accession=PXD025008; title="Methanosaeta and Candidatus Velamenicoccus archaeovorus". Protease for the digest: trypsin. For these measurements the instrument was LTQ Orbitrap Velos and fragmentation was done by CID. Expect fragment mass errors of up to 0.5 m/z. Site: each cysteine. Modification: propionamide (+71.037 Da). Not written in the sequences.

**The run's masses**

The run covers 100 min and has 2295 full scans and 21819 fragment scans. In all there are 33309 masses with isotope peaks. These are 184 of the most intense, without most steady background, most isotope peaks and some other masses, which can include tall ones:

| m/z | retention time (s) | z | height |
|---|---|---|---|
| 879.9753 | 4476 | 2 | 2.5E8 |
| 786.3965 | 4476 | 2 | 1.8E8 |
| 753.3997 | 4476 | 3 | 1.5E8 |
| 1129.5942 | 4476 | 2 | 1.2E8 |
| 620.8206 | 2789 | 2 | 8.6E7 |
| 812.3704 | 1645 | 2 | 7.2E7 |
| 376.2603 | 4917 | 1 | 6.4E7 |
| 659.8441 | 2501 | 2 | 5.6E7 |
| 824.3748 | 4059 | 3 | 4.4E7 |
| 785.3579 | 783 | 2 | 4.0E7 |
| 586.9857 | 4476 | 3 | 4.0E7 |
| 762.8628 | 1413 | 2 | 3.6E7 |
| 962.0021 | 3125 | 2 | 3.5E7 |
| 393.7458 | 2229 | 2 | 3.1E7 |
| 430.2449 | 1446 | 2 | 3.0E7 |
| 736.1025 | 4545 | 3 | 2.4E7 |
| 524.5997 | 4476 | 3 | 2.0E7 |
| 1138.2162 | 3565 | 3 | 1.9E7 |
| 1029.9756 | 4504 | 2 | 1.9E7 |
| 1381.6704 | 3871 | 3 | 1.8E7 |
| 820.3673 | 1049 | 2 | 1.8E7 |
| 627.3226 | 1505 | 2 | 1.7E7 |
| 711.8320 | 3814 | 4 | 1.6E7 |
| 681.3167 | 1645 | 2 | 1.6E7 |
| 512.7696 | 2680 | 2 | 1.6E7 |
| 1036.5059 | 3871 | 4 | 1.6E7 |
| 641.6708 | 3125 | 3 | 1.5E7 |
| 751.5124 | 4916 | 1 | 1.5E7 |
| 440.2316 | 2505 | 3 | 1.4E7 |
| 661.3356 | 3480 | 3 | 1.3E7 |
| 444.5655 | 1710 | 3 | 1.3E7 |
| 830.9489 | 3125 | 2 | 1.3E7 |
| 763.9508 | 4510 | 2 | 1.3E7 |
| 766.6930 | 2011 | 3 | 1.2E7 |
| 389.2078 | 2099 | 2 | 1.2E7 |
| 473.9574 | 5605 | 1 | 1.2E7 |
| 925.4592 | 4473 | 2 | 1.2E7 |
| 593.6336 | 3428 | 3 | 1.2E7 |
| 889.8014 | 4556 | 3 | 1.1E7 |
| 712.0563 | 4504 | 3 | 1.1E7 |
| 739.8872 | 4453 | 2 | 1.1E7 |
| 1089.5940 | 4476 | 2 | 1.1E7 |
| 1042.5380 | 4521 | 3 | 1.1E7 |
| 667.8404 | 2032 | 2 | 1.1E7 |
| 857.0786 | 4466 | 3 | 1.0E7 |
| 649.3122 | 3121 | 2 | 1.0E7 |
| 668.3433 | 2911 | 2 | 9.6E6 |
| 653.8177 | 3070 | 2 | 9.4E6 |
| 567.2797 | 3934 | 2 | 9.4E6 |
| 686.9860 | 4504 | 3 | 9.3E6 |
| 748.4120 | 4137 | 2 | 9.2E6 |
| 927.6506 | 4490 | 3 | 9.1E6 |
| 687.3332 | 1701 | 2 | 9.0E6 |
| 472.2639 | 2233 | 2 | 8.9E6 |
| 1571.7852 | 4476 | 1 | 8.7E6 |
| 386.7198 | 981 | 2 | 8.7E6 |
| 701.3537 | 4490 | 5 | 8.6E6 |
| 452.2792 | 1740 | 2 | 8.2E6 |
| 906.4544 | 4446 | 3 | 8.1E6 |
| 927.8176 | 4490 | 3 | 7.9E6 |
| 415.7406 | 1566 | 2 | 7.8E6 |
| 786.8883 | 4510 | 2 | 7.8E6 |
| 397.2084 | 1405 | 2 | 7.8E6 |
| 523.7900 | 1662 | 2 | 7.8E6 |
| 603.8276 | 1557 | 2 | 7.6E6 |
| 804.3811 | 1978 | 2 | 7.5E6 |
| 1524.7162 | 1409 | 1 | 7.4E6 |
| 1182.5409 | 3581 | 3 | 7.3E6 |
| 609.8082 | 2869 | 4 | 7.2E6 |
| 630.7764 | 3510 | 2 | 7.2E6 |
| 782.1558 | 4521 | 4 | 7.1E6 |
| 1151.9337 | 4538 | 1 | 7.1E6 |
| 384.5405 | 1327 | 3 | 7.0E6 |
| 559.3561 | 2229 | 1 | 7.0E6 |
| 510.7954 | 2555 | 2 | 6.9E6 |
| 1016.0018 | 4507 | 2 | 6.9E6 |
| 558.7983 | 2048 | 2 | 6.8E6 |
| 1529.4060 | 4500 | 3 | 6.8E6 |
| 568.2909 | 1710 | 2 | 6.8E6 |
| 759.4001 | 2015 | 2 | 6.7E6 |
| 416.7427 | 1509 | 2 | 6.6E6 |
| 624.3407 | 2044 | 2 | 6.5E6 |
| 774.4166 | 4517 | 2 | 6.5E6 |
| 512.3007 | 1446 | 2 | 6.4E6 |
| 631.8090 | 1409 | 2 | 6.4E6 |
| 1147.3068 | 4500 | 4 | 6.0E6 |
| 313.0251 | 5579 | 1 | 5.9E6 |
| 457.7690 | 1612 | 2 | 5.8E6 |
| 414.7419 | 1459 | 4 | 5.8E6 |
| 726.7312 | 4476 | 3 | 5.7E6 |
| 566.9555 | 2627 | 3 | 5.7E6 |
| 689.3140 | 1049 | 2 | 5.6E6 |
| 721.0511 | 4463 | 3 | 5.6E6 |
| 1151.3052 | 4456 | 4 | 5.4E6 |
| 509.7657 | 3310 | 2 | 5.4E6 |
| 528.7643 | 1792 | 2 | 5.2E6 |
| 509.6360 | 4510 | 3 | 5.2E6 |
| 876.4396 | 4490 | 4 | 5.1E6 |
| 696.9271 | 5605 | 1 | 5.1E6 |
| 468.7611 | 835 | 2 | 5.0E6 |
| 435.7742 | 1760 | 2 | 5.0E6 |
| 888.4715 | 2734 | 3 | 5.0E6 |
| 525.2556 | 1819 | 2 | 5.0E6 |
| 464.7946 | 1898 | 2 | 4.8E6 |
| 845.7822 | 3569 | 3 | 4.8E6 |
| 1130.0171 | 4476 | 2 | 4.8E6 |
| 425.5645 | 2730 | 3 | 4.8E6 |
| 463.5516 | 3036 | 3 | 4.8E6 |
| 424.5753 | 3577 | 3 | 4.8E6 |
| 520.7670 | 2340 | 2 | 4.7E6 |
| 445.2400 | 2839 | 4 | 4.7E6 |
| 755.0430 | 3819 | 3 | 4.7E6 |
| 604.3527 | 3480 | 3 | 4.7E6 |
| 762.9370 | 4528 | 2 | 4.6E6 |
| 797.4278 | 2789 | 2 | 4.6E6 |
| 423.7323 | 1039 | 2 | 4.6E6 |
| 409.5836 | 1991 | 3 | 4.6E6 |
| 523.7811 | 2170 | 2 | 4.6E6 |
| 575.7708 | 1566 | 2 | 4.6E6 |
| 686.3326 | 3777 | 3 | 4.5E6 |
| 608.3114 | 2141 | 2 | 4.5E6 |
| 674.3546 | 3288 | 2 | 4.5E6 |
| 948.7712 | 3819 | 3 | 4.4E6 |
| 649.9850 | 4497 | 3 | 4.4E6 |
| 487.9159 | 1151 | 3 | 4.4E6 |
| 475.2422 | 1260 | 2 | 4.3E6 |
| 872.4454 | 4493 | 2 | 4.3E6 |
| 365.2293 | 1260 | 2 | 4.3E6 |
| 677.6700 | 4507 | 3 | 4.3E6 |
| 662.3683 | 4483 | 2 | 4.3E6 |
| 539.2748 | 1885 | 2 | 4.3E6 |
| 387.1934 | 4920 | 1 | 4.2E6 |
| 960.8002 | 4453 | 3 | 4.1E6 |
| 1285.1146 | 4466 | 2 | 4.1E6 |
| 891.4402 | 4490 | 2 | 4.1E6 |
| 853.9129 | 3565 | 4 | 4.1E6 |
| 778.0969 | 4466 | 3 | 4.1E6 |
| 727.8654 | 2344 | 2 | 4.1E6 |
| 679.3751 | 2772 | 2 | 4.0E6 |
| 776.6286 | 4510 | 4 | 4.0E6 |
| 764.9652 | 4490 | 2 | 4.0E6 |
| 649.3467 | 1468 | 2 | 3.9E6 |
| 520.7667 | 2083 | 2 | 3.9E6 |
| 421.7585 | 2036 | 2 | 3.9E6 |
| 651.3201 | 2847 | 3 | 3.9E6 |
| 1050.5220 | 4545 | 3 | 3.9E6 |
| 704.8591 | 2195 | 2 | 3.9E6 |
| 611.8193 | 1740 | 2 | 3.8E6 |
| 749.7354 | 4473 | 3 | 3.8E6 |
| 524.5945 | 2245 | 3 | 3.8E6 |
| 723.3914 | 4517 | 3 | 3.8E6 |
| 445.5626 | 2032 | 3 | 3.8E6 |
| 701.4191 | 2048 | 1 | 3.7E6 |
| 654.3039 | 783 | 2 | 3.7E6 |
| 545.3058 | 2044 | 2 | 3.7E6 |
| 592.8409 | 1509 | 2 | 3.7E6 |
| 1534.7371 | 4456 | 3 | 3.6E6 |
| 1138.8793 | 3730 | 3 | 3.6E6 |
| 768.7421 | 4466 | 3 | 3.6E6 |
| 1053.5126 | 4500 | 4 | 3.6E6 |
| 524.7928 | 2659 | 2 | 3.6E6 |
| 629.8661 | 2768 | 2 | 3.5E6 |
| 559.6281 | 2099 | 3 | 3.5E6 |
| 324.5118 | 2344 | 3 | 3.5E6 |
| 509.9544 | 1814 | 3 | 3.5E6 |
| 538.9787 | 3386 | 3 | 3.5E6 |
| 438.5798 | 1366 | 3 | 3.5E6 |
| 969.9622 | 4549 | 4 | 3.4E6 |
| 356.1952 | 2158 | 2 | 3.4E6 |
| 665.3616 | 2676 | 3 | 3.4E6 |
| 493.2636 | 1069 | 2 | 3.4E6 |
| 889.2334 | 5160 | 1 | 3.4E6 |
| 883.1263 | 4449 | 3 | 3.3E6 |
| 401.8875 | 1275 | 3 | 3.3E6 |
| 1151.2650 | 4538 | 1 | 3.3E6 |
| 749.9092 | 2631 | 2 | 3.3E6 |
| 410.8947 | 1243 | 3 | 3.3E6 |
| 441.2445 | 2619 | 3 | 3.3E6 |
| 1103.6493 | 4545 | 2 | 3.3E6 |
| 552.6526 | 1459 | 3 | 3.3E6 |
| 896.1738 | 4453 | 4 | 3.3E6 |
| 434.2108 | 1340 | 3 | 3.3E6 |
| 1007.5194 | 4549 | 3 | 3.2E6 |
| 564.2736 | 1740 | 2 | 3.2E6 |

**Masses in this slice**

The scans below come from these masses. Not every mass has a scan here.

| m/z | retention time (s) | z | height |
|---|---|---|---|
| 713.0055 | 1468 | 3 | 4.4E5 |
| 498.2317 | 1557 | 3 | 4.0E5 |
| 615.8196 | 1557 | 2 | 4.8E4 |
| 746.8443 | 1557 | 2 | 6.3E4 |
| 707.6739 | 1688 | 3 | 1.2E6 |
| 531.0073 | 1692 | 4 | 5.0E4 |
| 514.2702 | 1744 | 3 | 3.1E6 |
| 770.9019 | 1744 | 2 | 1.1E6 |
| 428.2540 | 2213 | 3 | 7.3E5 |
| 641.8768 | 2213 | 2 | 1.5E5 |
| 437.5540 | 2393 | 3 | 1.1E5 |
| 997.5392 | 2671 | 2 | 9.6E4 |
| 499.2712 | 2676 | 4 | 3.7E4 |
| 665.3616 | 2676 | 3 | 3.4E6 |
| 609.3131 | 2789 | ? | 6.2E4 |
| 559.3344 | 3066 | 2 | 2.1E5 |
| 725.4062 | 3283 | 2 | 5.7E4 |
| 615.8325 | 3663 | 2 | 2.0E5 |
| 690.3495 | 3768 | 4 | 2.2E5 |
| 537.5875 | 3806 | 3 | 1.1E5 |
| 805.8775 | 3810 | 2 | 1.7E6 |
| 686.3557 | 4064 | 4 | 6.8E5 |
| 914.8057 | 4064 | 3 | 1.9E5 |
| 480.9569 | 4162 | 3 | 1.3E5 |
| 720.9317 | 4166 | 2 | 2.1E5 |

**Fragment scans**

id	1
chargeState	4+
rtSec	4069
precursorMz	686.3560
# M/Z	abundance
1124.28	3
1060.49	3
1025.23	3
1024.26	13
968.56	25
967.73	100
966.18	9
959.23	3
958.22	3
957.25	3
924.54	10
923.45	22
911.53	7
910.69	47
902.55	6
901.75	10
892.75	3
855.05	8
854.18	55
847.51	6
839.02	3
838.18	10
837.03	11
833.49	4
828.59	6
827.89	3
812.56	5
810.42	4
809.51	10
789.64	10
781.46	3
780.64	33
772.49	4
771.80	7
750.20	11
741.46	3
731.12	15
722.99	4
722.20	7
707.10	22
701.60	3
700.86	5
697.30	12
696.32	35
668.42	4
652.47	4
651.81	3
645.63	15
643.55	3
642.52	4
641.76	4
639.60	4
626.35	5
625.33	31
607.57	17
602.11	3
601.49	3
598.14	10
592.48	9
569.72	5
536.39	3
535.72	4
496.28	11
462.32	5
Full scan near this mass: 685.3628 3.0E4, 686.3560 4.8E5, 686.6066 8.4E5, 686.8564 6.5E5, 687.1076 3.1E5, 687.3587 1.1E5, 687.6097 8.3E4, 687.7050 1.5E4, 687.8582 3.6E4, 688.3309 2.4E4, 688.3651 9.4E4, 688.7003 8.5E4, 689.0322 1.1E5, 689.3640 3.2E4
Peptide candidates:
#1 IMKPASIAEELVASHEINLAEYEGK - 99%
Interpreted peaks: 496.28 is y4, 592.48 is b11(2+), 607.57 is b17(3+), 625.33 is y5, 626.35 is y5+i, 645.63 is b18(3+), 696.32 is y6, 697.30 is y6+i, 707.10 is b20(3+), 731.12 is y13(2+), 741.46 is b7, 780.64 is y14(2+), 789.64 is b15(2+), 809.51 is y7, 810.42 is y7+i, 812.56 is b8, 837.03 is y15(2+), 854.18 is b16(2+), 901.75 is y16(2+) or b17-H2O(2+), 910.69 is b17(2+), 923.45 is y8, 966.18 is y17(2+), 967.73 is b18(2+), 1024.26 is b19(2+), 1124.28 is b21(2+)

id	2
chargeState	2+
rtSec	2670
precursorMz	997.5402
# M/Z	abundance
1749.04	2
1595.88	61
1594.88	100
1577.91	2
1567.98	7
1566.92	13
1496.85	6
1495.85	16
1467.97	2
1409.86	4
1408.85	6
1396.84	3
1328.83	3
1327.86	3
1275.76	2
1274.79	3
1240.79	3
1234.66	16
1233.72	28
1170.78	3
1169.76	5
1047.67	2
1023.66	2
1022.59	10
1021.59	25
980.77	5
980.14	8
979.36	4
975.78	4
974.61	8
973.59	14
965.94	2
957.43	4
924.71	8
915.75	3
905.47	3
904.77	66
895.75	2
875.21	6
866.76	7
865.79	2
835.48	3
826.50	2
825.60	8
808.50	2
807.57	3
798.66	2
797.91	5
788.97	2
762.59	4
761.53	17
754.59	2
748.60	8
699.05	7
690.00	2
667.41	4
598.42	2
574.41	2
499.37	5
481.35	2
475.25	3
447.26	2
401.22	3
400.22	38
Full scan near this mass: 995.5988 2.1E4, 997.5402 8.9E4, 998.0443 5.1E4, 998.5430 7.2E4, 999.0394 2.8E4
Peptide candidates:
#1 GEGRPAVSAPVPDYVVPGVK - 99%
Interpreted peaks: 400.22 is b4 or y4, 481.35 is y5-H2O, 499.37 is y5, 598.42 is y6, 667.41 is b7, 761.53 is y7, 762.59 is y7+i, 807.57 is b9-H2O, 825.60 is b9, 826.50 is b9+i, 904.77 is y18(2+), 905.47 is b10-NH3, 924.71 is b19(2+), 973.59 is y9, 974.61 is y9+i, 1021.59 is b11, 1022.59 is b11+i, 1169.76 is y11, 1170.78 is y11+i, 1233.72 is b13, 1234.66 is b13+i, 1240.79 is y12, 1327.86 is y13, 1328.83 is y13+i, 1396.84 is b14, 1408.85 is y14-H2O, 1495.85 is b15, 1496.85 is b15+i, 1566.92 is a16, 1594.88 is y16 or b16, 1749.04 is b18

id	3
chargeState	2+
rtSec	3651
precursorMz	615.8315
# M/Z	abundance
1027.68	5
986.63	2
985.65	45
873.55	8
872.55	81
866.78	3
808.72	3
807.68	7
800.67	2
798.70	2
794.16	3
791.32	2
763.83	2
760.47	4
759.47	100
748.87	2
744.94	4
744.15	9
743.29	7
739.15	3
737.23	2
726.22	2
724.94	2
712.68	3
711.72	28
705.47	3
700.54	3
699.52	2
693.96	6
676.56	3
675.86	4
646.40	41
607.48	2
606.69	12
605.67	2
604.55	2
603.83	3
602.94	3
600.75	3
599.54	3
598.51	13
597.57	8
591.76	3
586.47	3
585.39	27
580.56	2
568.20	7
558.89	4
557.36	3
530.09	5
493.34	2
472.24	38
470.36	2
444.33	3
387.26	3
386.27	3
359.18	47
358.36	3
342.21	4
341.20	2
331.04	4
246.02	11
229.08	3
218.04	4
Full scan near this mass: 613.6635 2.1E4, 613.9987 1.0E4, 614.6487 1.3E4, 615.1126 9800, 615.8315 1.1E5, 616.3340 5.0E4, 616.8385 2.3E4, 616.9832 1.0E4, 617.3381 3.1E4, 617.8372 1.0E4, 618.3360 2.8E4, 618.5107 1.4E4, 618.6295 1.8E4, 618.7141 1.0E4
Peptide candidates:
#1 NMLILPDMVGK - 99%
Interpreted peaks: 229.08 is b2-NH3, 246.02 is b2, 341.20 is b3-H2O, 342.21 is b3-NH3, 359.18 is b3, 444.33 is a4, 472.24 is b4, 557.36 is a5, 558.89 is y10(2+), 585.39 is b5, 586.47 is b5+i, 606.69 is precursor-H2O(2+), 646.40 is y6, 759.47 is y7, 760.47 is y7+i, 872.55 is y8, 873.55 is y8+i, 985.65 is y9, 986.63 is y9+i, 1027.68 is b9

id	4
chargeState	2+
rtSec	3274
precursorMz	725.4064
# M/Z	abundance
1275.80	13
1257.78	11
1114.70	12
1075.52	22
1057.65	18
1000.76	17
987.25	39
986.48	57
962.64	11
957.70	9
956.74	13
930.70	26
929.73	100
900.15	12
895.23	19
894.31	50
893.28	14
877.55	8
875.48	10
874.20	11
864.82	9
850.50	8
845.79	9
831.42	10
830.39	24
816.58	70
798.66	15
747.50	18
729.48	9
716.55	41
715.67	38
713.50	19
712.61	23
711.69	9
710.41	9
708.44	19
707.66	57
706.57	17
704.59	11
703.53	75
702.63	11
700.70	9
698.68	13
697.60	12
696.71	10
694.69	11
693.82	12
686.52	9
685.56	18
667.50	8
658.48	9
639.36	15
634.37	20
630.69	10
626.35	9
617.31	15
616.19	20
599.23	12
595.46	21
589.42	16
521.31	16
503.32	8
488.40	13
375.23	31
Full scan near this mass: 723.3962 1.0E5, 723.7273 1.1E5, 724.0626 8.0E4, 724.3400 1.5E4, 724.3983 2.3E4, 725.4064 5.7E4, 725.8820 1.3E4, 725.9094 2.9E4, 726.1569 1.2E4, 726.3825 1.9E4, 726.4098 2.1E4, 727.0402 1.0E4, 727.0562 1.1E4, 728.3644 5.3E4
Peptide candidates:
#1 ATYNALINTITVR - 75%
#2 ATYNALLNTITVR - 25%
Mass alone cannot separate the I and L versions.
Interpreted peaks for the first candidate: 375.23 is y3, 488.40 is y4, 503.32 is b5-H2O, 521.31 is b5, 589.42 is y5, 634.37 is b6, 703.53 is y6, 704.59 is y6+i, 716.55 is precursor-H2O(2+), 729.48 is b7-H2O, 747.50 is b7, 816.58 is y7, 929.73 is y8, 930.70 is y8+i, 962.64 is b9, 1000.76 is y9, 1057.65 is b10-H2O, 1114.70 is y10, 1257.78 is b12-H2O, 1275.80 is b12

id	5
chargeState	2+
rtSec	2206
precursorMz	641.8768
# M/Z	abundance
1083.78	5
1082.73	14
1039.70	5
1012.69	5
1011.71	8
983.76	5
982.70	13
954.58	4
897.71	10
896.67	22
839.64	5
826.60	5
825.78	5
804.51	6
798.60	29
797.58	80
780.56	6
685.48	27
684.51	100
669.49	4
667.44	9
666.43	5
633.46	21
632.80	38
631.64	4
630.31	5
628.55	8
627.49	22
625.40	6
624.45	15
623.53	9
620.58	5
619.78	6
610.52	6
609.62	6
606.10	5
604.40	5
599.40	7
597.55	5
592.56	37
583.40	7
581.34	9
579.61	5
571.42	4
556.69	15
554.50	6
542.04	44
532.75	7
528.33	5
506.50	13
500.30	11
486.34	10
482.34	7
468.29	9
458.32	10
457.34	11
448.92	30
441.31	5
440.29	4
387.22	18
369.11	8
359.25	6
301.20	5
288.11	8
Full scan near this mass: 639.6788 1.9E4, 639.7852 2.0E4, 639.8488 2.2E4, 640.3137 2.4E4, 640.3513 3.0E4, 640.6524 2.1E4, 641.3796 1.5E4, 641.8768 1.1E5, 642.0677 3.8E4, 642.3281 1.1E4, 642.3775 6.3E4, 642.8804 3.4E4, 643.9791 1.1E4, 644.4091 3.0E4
Peptide candidates:
#1 VTADVLGGIRGPK - 99%
Interpreted peaks: 301.20 is y3, 359.25 is a4, 387.22 is b4, 448.92 is y9(2+), 457.34 is y4, 468.29 is b5-H2O, 486.34 is b5, 506.50 is y10(2+), 542.04 is y11(2+), 571.42 is a6, 581.34 is b6-H2O, 592.56 is y12(2+), 599.40 is b6, 627.49 is y6, 632.80 is precursor-H2O(2+), 667.44 is y7-NH3, 684.51 is y7, 685.48 is y7+i, 780.56 is y8-NH3, 797.58 is y8, 798.60 is y8+i, 826.60 is b9, 896.67 is y9, 897.71 is y9+i, 982.70 is b10, 983.76 is b10+i, 1011.71 is y10, 1012.69 is y10+i, 1039.70 is b11, 1082.73 is y11, 1083.78 is y11+i

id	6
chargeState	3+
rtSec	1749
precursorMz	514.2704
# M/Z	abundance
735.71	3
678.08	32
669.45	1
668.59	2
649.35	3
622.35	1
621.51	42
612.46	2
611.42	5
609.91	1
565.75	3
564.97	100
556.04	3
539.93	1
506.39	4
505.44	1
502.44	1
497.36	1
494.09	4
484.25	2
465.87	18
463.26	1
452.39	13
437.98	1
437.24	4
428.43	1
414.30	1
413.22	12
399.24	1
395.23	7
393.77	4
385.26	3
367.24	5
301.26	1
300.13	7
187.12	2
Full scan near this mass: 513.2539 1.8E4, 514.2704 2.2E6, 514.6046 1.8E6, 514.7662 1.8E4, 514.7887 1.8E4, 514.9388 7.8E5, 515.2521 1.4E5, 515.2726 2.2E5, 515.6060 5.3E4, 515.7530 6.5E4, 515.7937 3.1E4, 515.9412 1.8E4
Peptide candidates:
#1 ADLIVVGSHGESGATK - 99%
Interpreted peaks: 300.13 is b3, 393.77 is y8(2+), 395.23 is b4-H2O, 413.22 is b4, 414.30 is b4+i, 437.24 is y9(2+), 452.39 is y14(3+), 465.87 is y10(2+), 506.39 is y11-H2O(2+), 564.97 is y12(2+), 611.42 is b6, 612.46 is b6+i, 621.51 is y13(2+), 649.35 is y7, 678.08 is y14(2+), 735.71 is y15(2+)

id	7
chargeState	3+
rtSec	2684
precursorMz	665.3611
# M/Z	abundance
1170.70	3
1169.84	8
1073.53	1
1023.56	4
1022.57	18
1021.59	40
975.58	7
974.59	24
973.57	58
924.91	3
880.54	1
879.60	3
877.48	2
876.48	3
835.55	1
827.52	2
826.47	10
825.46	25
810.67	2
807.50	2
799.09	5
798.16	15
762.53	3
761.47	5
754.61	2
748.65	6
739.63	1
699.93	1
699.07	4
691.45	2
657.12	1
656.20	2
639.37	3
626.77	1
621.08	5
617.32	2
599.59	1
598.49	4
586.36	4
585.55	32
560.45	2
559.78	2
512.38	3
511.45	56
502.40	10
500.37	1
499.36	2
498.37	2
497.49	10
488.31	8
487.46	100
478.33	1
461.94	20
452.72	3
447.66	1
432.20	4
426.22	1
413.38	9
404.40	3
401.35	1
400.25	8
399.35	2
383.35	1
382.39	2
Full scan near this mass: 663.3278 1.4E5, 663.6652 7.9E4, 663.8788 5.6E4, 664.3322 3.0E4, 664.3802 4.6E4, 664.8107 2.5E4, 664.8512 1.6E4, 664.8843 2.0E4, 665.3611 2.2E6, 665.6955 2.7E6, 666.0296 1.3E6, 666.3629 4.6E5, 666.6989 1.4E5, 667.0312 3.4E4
The same neutral mass as scan 2, in a different charge state and at about the same time. Shared peaks include scan 2's b9, b11, y5, y6, y7, y9 and y11.
Peptide candidates:
#1 GEGRPAVSAPVPDYVVPGVK - 98%
Interpreted peaks: 413.38 is b9(2+), 461.94 is b10(2+), 487.46 is y9(2+), 497.49 is b5, 498.37 is b5+i, 499.36 is y5, 502.40 is b11-H2O(2+), 511.45 is b11(2+), 585.55 is y11(2+), 598.49 is y6, 599.59 is y6+i, 621.08 is y12(2+), 639.37 is a7, 699.07 is b14(2+), 748.65 is b15(2+), 761.47 is y7, 762.53 is y7+i, 798.16 is y16(2+) or b16(2+), 825.46 is b9, 826.47 is b9+i, 876.48 is y8, 877.48 is y8+i, 973.57 is y9, 974.59 is y9+i, 1021.59 is b11, 1022.57 is b11+i, 1169.84 is y11, 1170.70 is y11+i

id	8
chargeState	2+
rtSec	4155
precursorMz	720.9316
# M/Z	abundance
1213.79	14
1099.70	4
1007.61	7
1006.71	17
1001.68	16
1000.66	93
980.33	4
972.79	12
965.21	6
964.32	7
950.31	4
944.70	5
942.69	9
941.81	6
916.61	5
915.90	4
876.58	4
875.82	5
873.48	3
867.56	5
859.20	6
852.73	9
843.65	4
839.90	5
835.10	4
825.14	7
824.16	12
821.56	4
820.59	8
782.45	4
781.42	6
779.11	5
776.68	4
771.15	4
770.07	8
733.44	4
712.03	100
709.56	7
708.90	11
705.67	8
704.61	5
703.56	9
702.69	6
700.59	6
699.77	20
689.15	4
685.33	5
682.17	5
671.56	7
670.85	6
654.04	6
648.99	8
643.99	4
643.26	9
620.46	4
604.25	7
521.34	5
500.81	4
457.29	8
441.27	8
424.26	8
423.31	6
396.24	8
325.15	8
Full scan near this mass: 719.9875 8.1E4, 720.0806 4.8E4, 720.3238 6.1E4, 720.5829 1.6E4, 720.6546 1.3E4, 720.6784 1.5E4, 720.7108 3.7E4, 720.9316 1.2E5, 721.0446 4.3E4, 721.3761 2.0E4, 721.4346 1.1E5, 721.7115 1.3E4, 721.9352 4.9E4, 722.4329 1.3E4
Peptide candidates:
#1 QVNVPAIVVFLNK - 90%
Interpreted peaks: 325.15 is b3-NH3, 423.31 is b4-H2O, 424.26 is b4-NH3, 441.27 is b4, 620.46 is y5, 712.03 is precursor-H2O(2+), 1000.66 is y9, 1001.68 is y9+i, 1099.70 is y10, 1213.79 is y11

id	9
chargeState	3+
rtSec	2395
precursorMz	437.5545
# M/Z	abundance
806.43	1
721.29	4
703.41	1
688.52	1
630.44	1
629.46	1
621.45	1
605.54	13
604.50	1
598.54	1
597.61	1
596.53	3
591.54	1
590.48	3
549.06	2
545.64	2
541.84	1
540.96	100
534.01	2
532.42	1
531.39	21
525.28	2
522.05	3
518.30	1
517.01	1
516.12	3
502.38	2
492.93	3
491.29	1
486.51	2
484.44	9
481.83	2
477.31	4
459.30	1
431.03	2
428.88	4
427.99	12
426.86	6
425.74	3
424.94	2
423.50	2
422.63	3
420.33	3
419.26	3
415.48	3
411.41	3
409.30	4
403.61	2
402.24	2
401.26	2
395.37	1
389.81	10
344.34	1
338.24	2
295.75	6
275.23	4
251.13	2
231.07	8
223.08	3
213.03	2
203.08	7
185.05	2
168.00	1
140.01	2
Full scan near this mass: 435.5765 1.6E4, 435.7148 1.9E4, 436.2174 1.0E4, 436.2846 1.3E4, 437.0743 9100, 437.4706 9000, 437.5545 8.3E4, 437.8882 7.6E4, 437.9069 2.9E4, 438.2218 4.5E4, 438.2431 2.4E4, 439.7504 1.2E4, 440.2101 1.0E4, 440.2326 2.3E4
Peptide candidates:
#1 TEIDFDISDKK - 99%
Interpreted peaks: 203.08 is a2, 231.07 is b2, 275.23 is y2, 295.75 is y5(2+), 426.86 is y7(2+), 477.31 is y4, 484.44 is y8(2+), 540.96 is y9(2+), 590.48 is y5, 605.54 is y10(2+), 721.29 is b6

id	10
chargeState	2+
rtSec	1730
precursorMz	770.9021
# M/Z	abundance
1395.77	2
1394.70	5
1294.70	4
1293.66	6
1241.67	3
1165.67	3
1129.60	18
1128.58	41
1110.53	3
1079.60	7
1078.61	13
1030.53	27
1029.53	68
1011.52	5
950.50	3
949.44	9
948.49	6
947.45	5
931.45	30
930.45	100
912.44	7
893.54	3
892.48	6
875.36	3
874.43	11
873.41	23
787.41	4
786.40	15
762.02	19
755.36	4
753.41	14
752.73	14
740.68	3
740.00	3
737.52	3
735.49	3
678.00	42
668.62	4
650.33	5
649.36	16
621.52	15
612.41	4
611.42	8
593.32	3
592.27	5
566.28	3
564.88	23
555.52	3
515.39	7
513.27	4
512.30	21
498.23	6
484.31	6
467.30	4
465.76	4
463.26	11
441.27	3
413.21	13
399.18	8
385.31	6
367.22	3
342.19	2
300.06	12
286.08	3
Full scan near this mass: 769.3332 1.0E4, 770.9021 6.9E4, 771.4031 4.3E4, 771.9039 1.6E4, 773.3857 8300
Same neutral mass as scan 6, in a different charge state and at about the same time. Shared peaks include that scan's b4, b6, y7, y10(2+), y12(2+), y13(2+), y14(2+) and y15(2+).
Peptide candidates:
#1 ADLIVVGSHGESGATK - 99%
Interpreted peaks: 300.06 is b3, 385.31 is a4, 413.21 is b4, 463.26 is y5, 465.76 is y10(2+), 484.31 is a5, 512.30 is b5, 513.27 is b5+i, 515.39 is y11(2+), 564.88 is y12(2+), 592.27 is y6, 611.42 is b6, 621.52 is y13(2+), 649.36 is y7, 678.00 is y14(2+), 735.49 is y15(2+), 737.52 is b8-H2O, 755.36 is b8, 762.02 is precursor-H2O(2+), 786.40 is y8, 787.41 is y8+i, 873.41 is y9, 874.43 is y9+i, 892.48 is b9, 893.54 is b9+i, 912.44 is y10-H2O, 930.45 is y10, 931.45 is y10+i, 949.44 is b10, 950.50 is b10+i, 1011.52 is y11-H2O, 1029.53 is y11, 1030.53 is y11+i, 1078.61 is b11, 1079.60 is b11+i, 1110.53 is y12-H2O, 1128.58 is y12, 1129.60 is y12+i, 1165.67 is b12, 1241.67 is y13, 1293.66 is b14, 1294.70 is b14+i, 1394.70 is b15, 1395.77 is b15+i

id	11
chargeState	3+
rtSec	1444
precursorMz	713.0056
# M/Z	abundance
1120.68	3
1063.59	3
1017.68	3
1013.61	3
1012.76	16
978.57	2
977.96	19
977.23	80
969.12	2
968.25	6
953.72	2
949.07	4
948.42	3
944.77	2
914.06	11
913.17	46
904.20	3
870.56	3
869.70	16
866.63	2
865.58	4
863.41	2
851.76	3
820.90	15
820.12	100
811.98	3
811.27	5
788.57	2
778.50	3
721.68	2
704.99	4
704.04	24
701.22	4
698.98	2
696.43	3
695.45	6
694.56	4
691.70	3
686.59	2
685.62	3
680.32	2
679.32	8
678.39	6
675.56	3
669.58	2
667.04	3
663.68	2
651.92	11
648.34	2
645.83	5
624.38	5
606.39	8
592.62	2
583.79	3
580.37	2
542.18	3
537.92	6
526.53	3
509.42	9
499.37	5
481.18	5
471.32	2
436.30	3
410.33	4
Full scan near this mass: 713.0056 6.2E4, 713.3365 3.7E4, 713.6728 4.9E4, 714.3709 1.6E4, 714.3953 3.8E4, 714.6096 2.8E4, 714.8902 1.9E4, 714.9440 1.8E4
Peptide candidates:
#1 IAGASVPAHAGMGPGGQGGQGM[Oxidation]GR - 99%
Interpreted peaks: 436.30 is y4, 499.37 is b6, 509.42 is y11(2+), 537.92 is y12(2+), 651.92 is y22(3+), 678.39 is y7, 820.12 is y18(2+), 863.41 is y9, 869.70 is y19(2+), 913.17 is y20(2+), 948.42 is y21(2+), 977.23 is y22(2+), 1012.76 is y23(2+), 1063.59 is b12, 1120.68 is b13

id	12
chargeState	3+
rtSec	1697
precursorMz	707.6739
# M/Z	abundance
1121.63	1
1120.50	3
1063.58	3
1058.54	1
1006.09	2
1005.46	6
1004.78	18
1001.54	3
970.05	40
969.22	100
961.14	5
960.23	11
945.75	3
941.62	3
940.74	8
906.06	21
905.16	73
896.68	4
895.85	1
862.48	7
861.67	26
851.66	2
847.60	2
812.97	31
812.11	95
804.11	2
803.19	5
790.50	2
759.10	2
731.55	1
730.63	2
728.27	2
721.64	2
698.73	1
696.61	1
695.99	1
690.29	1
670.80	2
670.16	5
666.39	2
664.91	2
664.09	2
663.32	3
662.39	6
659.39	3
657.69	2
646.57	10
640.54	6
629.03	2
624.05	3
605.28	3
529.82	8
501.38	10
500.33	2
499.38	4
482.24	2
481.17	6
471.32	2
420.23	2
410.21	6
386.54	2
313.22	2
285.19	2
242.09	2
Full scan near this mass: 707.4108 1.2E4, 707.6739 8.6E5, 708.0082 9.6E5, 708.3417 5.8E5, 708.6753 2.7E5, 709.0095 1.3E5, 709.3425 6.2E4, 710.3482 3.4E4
Compared with scan 11, this peptide measures about 16.00 Da lighter. Shared peaks include that scan's b6, b12 and b13. Shifted by that mass, divided by the ion's charge: that scan's y7 to 662.39, y11(2+) to 501.38, y12(2+) to 529.82, y18(2+) to 812.11, y19(2+) to 861.67.
Peptide candidates:
#1 IAGASVPAHAGMGPGGQGGQGMGR - 99%
Interpreted peaks: 313.22 is b4, 499.38 is b6, 500.33 is b6+i, 501.38 is y11(2+), 529.82 is y12(2+), 605.28 is y6, 624.05 is y14(2+), 646.57 is y22(3+), 659.39 is y15(2+), 662.39 is y7, 663.32 is y7+i, 730.63 is b17(2+), 759.10 is b18(2+), 790.50 is y8, 812.11 is y18(2+), 861.67 is y19(2+), 905.16 is y20(2+), 940.74 is y21(2+), 960.23 is y22-H2O(2+), 969.22 is y22(2+), 1001.54 is y11, 1004.78 is y23(2+), 1063.58 is b12, 1120.50 is b13, 1121.63 is b13+i

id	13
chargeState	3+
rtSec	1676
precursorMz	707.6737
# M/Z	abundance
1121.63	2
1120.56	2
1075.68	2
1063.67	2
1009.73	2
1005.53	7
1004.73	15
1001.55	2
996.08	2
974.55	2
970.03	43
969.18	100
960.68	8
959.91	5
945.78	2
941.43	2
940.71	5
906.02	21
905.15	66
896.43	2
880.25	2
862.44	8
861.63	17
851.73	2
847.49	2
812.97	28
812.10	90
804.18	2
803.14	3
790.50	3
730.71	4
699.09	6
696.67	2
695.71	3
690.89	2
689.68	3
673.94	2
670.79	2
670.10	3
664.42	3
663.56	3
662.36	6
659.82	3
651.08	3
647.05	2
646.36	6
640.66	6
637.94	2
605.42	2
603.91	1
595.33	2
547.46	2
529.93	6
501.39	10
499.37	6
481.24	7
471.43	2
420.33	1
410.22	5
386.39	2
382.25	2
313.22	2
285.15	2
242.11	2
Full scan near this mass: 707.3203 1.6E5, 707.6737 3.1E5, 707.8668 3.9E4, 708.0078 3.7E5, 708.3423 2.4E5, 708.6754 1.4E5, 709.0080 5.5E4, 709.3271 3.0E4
Same precursor as scan 12 and at about the same time. Recurring here: scan 12's y11(2+), y12(2+), y18(2+), y19(2+), y20(2+), y21(2+), y22(2+) and y23(2+).
Peptide candidates:
#1 IAGASVPAHAGMGPGGQGGQGMGR - 99%
Interpreted peaks: 313.22 is b4, 481.24 is b6-H2O, 499.37 is b6, 501.39 is y11(2+), 529.93 is y12(2+), 662.36 is y7, 790.50 is y8, 812.10 is y18(2+), 861.63 is y19(2+), 905.15 is y20(2+), 940.71 is y21(2+), 969.18 is y22(2+), 1001.55 is y11, 1004.73 is y23(2+), 1063.67 is b12, 1120.56 is b13, 1121.63 is b13+i

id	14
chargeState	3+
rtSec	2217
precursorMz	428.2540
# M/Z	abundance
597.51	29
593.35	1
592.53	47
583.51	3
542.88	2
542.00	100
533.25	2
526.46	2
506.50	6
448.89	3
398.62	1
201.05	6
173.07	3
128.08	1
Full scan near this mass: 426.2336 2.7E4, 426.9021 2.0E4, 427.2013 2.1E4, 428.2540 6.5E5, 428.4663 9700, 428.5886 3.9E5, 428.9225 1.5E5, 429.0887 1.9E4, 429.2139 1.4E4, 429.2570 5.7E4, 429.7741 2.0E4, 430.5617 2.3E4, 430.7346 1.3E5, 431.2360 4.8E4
The same neutral mass as scan 5, at another charge and at about the same time. Recurring here: that scan's y9(2+), y10(2+), y11(2+) and y12(2+).
Peptide candidates:
#1 VTADVLGGIRGPK - 90%
Interpreted peaks: 173.07 is a2, 201.05 is b2, 448.89 is y9(2+), 506.50 is y10(2+), 542.00 is y11(2+), 583.51 is y12-H2O(2+), 592.53 is y12(2+)

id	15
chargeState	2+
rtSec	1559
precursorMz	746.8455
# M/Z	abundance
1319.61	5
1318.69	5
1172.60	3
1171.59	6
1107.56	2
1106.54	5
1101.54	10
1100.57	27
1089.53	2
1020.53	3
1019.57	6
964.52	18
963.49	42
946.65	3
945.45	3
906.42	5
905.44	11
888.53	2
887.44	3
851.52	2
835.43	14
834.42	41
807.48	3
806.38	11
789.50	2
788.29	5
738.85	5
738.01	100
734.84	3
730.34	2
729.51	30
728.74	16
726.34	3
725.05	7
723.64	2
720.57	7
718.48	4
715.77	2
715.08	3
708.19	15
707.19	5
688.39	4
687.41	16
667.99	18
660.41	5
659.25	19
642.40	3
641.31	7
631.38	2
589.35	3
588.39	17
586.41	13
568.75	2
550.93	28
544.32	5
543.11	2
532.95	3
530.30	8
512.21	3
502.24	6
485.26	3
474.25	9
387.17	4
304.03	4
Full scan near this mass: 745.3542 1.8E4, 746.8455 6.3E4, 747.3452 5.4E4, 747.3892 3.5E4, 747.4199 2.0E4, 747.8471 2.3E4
Peptide candidates:
#1 GTYAHEFVNSPDR - 99%
Interpreted peaks: 387.17 is y3, 474.25 is y4, 502.24 is a5, 512.21 is b5-H2O, 530.30 is b5, 550.93 is y9(2+), 586.41 is y10(2+), 588.39 is y5, 589.35 is y5+i, 631.38 is a6, 641.31 is b6-H2O, 642.40 is b6-H2O+i, 659.25 is b6, 660.41 is b6+i, 667.99 is y11(2+), 687.41 is y6, 688.39 is y6+i, 718.48 is y12(2+), 738.01 is precursor-H2O(2+), 788.29 is b7-H2O, 806.38 is b7, 807.48 is b7+i, 834.42 is y7, 835.43 is y7+i, 887.44 is b8-H2O, 888.53 is b8-H2O+i, 905.44 is b8, 906.42 is b8+i, 945.45 is y8-H2O, 963.49 is y8, 964.52 is y8+i, 1019.57 is b9, 1020.53 is b9+i, 1089.53 is b10-NH3, 1100.57 is y9, 1101.54 is y9+i, 1106.54 is b10, 1107.56 is b10+i, 1171.59 is y10, 1172.60 is y10+i, 1318.69 is b12

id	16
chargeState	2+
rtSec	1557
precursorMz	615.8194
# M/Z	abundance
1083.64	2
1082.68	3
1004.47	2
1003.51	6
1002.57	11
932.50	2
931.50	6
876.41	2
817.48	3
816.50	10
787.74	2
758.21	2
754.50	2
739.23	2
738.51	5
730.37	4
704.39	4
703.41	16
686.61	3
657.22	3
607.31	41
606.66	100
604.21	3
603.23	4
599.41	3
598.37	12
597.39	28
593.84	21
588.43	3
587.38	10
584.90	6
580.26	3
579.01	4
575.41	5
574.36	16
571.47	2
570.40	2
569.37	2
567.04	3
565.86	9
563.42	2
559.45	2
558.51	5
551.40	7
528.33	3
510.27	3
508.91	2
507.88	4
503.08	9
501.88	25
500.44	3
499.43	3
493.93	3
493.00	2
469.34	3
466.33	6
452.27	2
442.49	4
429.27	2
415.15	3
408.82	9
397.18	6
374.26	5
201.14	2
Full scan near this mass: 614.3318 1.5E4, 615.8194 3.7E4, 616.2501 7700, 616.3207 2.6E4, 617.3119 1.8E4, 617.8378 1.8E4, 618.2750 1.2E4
Peptide candidates:
#1 EVADLEAEAKR - 99%
Interpreted peaks: 201.14 is a2, 374.26 is y3, 397.18 is b4-H2O, 408.82 is y7(2+), 415.15 is b4, 466.33 is y8(2+), 501.88 is y9(2+), 510.27 is b5-H2O, 528.33 is b5, 551.40 is y10(2+), 574.36 is y5, 575.41 is y5+i, 606.66 is precursor-H2O(2+), 703.41 is y6, 704.39 is y6+i, 816.50 is y7, 817.48 is y7+i, 931.50 is y8, 932.50 is y8+i, 1002.57 is y9, 1003.51 is y9+i

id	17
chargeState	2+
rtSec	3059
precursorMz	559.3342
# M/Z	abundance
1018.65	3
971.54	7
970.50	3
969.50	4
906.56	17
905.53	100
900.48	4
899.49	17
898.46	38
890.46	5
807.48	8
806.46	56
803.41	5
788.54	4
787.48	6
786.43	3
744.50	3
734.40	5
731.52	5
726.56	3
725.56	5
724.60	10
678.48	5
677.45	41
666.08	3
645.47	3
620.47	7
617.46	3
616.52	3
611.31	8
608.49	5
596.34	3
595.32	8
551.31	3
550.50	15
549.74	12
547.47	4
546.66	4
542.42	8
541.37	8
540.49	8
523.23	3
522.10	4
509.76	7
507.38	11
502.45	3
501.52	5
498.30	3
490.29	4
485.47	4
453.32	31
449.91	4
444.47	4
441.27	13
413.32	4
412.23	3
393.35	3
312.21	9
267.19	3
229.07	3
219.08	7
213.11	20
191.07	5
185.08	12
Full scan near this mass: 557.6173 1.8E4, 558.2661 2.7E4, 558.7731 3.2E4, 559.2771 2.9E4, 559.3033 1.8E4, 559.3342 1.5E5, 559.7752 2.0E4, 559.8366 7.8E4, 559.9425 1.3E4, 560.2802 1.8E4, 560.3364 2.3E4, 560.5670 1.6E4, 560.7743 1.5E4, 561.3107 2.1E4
Peptide candidates:
#1 VLVEGINFVK - 99%
Interpreted peaks: 185.08 is a2, 213.11 is b2, 312.21 is b3, 393.35 is y3, 413.32 is a4, 441.27 is b4, 453.32 is y8(2+), 490.29 is y4-NH3, 498.30 is b5, 507.38 is y4, 509.76 is y9(2+), 550.50 is precursor-H2O(2+), 611.31 is b6, 620.47 is y5, 677.45 is y6, 678.48 is y6+i, 806.46 is y7, 807.48 is y7+i, 905.53 is y8, 906.56 is y8+i, 971.54 is b9, 1018.65 is y9

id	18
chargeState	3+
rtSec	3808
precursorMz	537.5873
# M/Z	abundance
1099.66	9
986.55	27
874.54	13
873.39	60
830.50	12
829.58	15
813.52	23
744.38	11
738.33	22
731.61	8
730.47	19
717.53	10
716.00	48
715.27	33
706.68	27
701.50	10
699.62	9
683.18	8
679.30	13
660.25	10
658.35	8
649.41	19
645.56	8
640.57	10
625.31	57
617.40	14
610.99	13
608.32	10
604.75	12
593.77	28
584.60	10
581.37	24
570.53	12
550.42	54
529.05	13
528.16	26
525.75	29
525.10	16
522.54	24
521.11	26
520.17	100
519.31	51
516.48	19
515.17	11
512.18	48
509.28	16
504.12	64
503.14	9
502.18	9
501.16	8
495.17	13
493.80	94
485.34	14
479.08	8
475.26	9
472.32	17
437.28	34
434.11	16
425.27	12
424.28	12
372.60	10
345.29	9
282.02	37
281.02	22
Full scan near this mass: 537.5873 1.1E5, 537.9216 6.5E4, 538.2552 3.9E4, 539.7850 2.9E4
Peptide candidates:
#1 HPQAFYEILSENY - 99%
Interpreted peaks: 372.60 is b6(2+), 425.27 is y3, 437.28 is b7(2+), 493.80 is b8(2+), 495.17 is y4-NH3, 512.18 is y4, 550.42 is b9(2+), 581.37 is b5, 593.77 is b10(2+), 608.32 is y5-NH3, 625.31 is y5, 658.35 is b11(2+), 715.27 is b12(2+), 738.33 is y6, 744.38 is b6, 873.39 is b7, 874.54 is b7+i, 986.55 is b8, 1099.66 is b9

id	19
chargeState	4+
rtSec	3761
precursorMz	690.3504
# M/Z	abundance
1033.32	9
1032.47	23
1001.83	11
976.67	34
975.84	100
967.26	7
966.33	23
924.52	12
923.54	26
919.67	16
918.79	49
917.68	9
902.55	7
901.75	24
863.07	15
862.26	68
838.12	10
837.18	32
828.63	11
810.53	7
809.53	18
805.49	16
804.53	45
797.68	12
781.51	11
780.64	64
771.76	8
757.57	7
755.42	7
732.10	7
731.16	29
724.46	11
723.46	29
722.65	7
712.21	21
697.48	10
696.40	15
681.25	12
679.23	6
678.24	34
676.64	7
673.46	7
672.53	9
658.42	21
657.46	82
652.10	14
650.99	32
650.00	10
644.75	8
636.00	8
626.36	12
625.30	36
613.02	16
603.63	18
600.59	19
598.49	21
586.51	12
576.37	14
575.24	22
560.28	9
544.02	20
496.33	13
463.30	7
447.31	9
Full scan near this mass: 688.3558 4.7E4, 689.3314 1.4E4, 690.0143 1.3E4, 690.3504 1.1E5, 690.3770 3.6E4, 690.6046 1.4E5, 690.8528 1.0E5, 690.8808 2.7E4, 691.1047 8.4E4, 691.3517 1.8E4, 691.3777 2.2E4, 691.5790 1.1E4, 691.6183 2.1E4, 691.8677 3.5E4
Against scan 1, the neutral mass is about 15.98 Da heavier. Recurring here: scan 1's y5, y6, y7, y8, y13(2+), y14(2+), y15(2+) and y17(2+). Moved by the same mass, divided by the ion's charge: that scan's b7 to 757.57, b8 to 828.63, b11(2+) to 600.59, b15(2+) to 797.68, b16(2+) to 862.26.
Peptide candidates:
#1 IM[Oxidation]KPASIAEELVASHEINLAEYEGK - 90%
Interpreted peaks: 496.33 is y4, 544.02 is b10(2+), 600.59 is b11(2+), 625.30 is y5, 650.00 is b12(2+), 650.99 is b18(3+), 676.64 is b13-H2O(2+), 696.40 is y6, 731.16 is y13(2+), 757.57 is b7, 780.64 is y14(2+), 797.68 is b15(2+), 809.53 is y7, 828.63 is b8, 837.18 is y15(2+), 862.26 is b16(2+), 901.75 is y16(2+), 918.79 is b17(2+), 923.54 is y8, 924.52 is y8+i, 966.33 is y17(2+), 975.84 is b18(2+), 1001.83 is y18(2+)

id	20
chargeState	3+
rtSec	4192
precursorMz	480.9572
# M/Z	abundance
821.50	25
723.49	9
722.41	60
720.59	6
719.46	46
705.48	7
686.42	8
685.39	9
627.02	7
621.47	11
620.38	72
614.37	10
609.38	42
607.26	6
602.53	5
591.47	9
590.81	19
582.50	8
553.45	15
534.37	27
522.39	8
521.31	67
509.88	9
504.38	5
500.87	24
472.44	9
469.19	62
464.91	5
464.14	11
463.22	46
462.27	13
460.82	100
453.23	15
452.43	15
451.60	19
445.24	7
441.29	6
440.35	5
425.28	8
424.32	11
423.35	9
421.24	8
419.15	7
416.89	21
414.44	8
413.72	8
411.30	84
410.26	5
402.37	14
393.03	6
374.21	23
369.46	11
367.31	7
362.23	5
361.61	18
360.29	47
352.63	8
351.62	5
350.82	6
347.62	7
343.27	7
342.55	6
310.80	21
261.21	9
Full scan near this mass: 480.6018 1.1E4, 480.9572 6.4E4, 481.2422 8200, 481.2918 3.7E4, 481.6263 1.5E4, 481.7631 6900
Peptide candidates:
#1 QVNVPAIVVFLNK - 99%
Interpreted peaks: 261.21 is y2, 310.80 is y5(2+), 360.29 is y6(2+), 374.21 is y3, 402.37 is b8-H2O(2+), 411.30 is b8(2+), 416.89 is y7(2+), 441.29 is b4, 460.82 is b9(2+), 500.87 is y9(2+), 504.38 is y4-NH3, 521.31 is y4, 522.39 is y4+i, 534.37 is b10(2+), 590.81 is b11(2+), 609.38 is b6, 620.38 is y5, 621.47 is y5+i, 719.46 is y6, 720.59 is y6+i, 722.41 is b7, 723.49 is b7+i, 821.50 is b8

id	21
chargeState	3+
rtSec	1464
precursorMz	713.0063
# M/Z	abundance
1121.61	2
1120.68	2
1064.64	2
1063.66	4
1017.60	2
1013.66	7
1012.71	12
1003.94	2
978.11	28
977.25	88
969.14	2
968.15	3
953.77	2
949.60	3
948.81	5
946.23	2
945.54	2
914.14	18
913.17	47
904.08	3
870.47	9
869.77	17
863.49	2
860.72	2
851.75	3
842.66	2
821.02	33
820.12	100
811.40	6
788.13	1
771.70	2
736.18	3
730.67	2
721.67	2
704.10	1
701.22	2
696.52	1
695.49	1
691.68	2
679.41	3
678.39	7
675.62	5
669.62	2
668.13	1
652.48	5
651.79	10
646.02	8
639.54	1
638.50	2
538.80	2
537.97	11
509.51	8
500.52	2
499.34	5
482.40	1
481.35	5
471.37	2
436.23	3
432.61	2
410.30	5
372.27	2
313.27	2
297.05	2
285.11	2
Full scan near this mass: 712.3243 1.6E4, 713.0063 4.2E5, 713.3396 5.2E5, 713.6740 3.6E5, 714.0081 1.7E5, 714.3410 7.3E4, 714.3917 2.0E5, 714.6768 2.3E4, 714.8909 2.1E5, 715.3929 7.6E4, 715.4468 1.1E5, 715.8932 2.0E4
Same precursor as scan 11 and at about the same time. Recurring here: that scan's y12(2+), y18(2+), y19(2+), y20(2+), y21(2+), y22(2+), y22(3+) and y23(2+).
Peptide candidates:
#1 IAGASVPAHAGMGPGGQGGQGM[Oxidation]GR - 99%
Interpreted peaks: 313.27 is b4, 436.23 is y4, 481.35 is b6-H2O, 482.40 is b6-H2O+i, 499.34 is b6, 509.51 is y11(2+), 537.97 is y12(2+), 651.79 is y22(3+), 678.39 is y7, 679.41 is y7+i, 730.67 is b17(2+), 736.18 is y16(2+), 820.12 is y18(2+), 851.75 is b20(2+), 869.77 is y19(2+), 913.17 is y20(2+), 948.81 is y21(2+), 953.77 is b22(2+), 977.25 is y22(2+), 1012.71 is y23(2+), 1017.60 is y11, 1063.66 is b12, 1064.64 is b12+i, 1120.68 is b13, 1121.61 is b13+i

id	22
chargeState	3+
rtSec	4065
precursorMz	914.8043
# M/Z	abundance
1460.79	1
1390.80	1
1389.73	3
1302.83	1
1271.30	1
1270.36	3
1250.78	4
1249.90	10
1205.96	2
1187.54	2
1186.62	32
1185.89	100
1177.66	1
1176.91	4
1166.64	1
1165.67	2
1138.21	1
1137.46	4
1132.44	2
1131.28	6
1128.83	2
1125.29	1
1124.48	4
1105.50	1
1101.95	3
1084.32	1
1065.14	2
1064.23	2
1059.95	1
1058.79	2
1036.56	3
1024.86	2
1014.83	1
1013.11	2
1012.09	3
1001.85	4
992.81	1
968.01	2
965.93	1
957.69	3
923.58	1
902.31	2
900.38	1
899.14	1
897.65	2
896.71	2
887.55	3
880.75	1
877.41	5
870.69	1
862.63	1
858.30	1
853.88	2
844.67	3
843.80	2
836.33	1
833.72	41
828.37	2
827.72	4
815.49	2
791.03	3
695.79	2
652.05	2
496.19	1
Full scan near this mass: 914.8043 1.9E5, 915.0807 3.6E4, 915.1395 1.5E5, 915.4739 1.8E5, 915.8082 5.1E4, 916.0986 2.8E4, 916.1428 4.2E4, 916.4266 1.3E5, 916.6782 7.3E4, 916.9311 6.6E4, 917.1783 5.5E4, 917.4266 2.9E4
Peptide candidates:
#1 IMKPASIAEELVASHEINLAEYEGK - 99%
Interpreted peaks: 791.03 is y22(3+), 833.72 is y23(3+), 877.41 is y24(3+), 1001.85 is y18(2+), 1036.56 is y9, 1101.95 is y20(2+), 1124.48 is b21(2+), 1137.46 is y21(2+), 1185.89 is y22(2+), 1249.90 is y23(2+), 1270.36 is b23(2+), 1389.73 is y12, 1390.80 is y12+i

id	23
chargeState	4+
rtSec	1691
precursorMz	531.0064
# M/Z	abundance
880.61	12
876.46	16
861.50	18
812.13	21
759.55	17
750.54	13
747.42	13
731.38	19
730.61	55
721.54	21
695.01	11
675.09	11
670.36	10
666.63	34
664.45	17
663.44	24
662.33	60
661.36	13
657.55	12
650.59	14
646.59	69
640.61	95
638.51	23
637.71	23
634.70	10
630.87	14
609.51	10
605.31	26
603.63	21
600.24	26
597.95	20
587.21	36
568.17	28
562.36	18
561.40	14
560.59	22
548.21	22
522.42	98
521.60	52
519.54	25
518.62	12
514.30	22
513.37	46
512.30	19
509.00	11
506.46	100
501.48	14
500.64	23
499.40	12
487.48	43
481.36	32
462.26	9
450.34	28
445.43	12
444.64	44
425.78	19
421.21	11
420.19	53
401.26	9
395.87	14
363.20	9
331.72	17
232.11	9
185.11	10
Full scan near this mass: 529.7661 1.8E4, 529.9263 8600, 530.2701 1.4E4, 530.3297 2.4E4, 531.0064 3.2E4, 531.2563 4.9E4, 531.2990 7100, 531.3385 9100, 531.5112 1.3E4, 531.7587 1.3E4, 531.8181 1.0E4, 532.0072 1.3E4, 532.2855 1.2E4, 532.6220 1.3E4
The same neutral mass as scan 13, in a different charge state and at about the same time. Shared peaks include that scan's b6, y7, y18(2+) and y19(2+).
Peptide candidates:
#1 IAGASVPAHAGMGPGGQGGQGMGR - 99%
Interpreted peaks: 185.11 is b2, 232.11 is y2, 363.20 is y3, 395.87 is y8(2+), 420.19 is y4, 421.21 is y4+i, 481.36 is b6-H2O, 499.40 is b6, 548.21 is y5, 587.21 is y6-H2O, 605.31 is y6, 609.51 is b14(2+), 646.59 is y22(3+), 662.33 is y7, 663.44 is y7+i, 666.63 is b16(2+), 730.61 is b17(2+), 812.13 is y18(2+), 861.50 is y19(2+)

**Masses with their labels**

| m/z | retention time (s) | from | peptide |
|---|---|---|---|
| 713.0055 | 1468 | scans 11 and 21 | IAGASVPAHAGMGPGGQGGQGM[Oxidation]GR |
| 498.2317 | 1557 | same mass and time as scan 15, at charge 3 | GTYAHEFVNSPDR |
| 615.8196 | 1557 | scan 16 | EVADLEAEAKR |
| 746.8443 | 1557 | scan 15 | GTYAHEFVNSPDR |
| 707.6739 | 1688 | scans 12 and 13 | IAGASVPAHAGMGPGGQGGQGMGR |
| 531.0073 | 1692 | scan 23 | IAGASVPAHAGMGPGGQGGQGMGR |
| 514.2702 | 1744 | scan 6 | ADLIVVGSHGESGATK |
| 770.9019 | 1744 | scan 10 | ADLIVVGSHGESGATK |
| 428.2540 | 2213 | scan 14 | VTADVLGGIRGPK |
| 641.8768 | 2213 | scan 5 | VTADVLGGIRGPK |
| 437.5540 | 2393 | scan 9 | TEIDFDISDKK |
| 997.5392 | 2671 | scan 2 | GEGRPAVSAPVPDYVVPGVK |
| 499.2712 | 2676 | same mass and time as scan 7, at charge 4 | GEGRPAVSAPVPDYVVPGVK |
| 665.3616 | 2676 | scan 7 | GEGRPAVSAPVPDYVVPGVK |
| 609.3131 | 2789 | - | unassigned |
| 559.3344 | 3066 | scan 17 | VLVEGINFVK |
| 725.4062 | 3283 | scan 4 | ATYNALINTITVR (I or L uncertain) |
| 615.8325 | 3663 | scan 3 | NMLILPDMVGK |
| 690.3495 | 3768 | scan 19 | IM[Oxidation]KPASIAEELVASHEINLAEYEGK |
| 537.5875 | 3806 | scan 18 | HPQAFYEILSENY |
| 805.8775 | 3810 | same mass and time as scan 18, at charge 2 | HPQAFYEILSENY |
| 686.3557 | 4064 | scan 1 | IMKPASIAEELVASHEINLAEYEGK |
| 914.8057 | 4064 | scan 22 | IMKPASIAEELVASHEINLAEYEGK |
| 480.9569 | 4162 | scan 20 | QVNVPAIVVFLNK |
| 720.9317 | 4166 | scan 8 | QVNVPAIVVFLNK |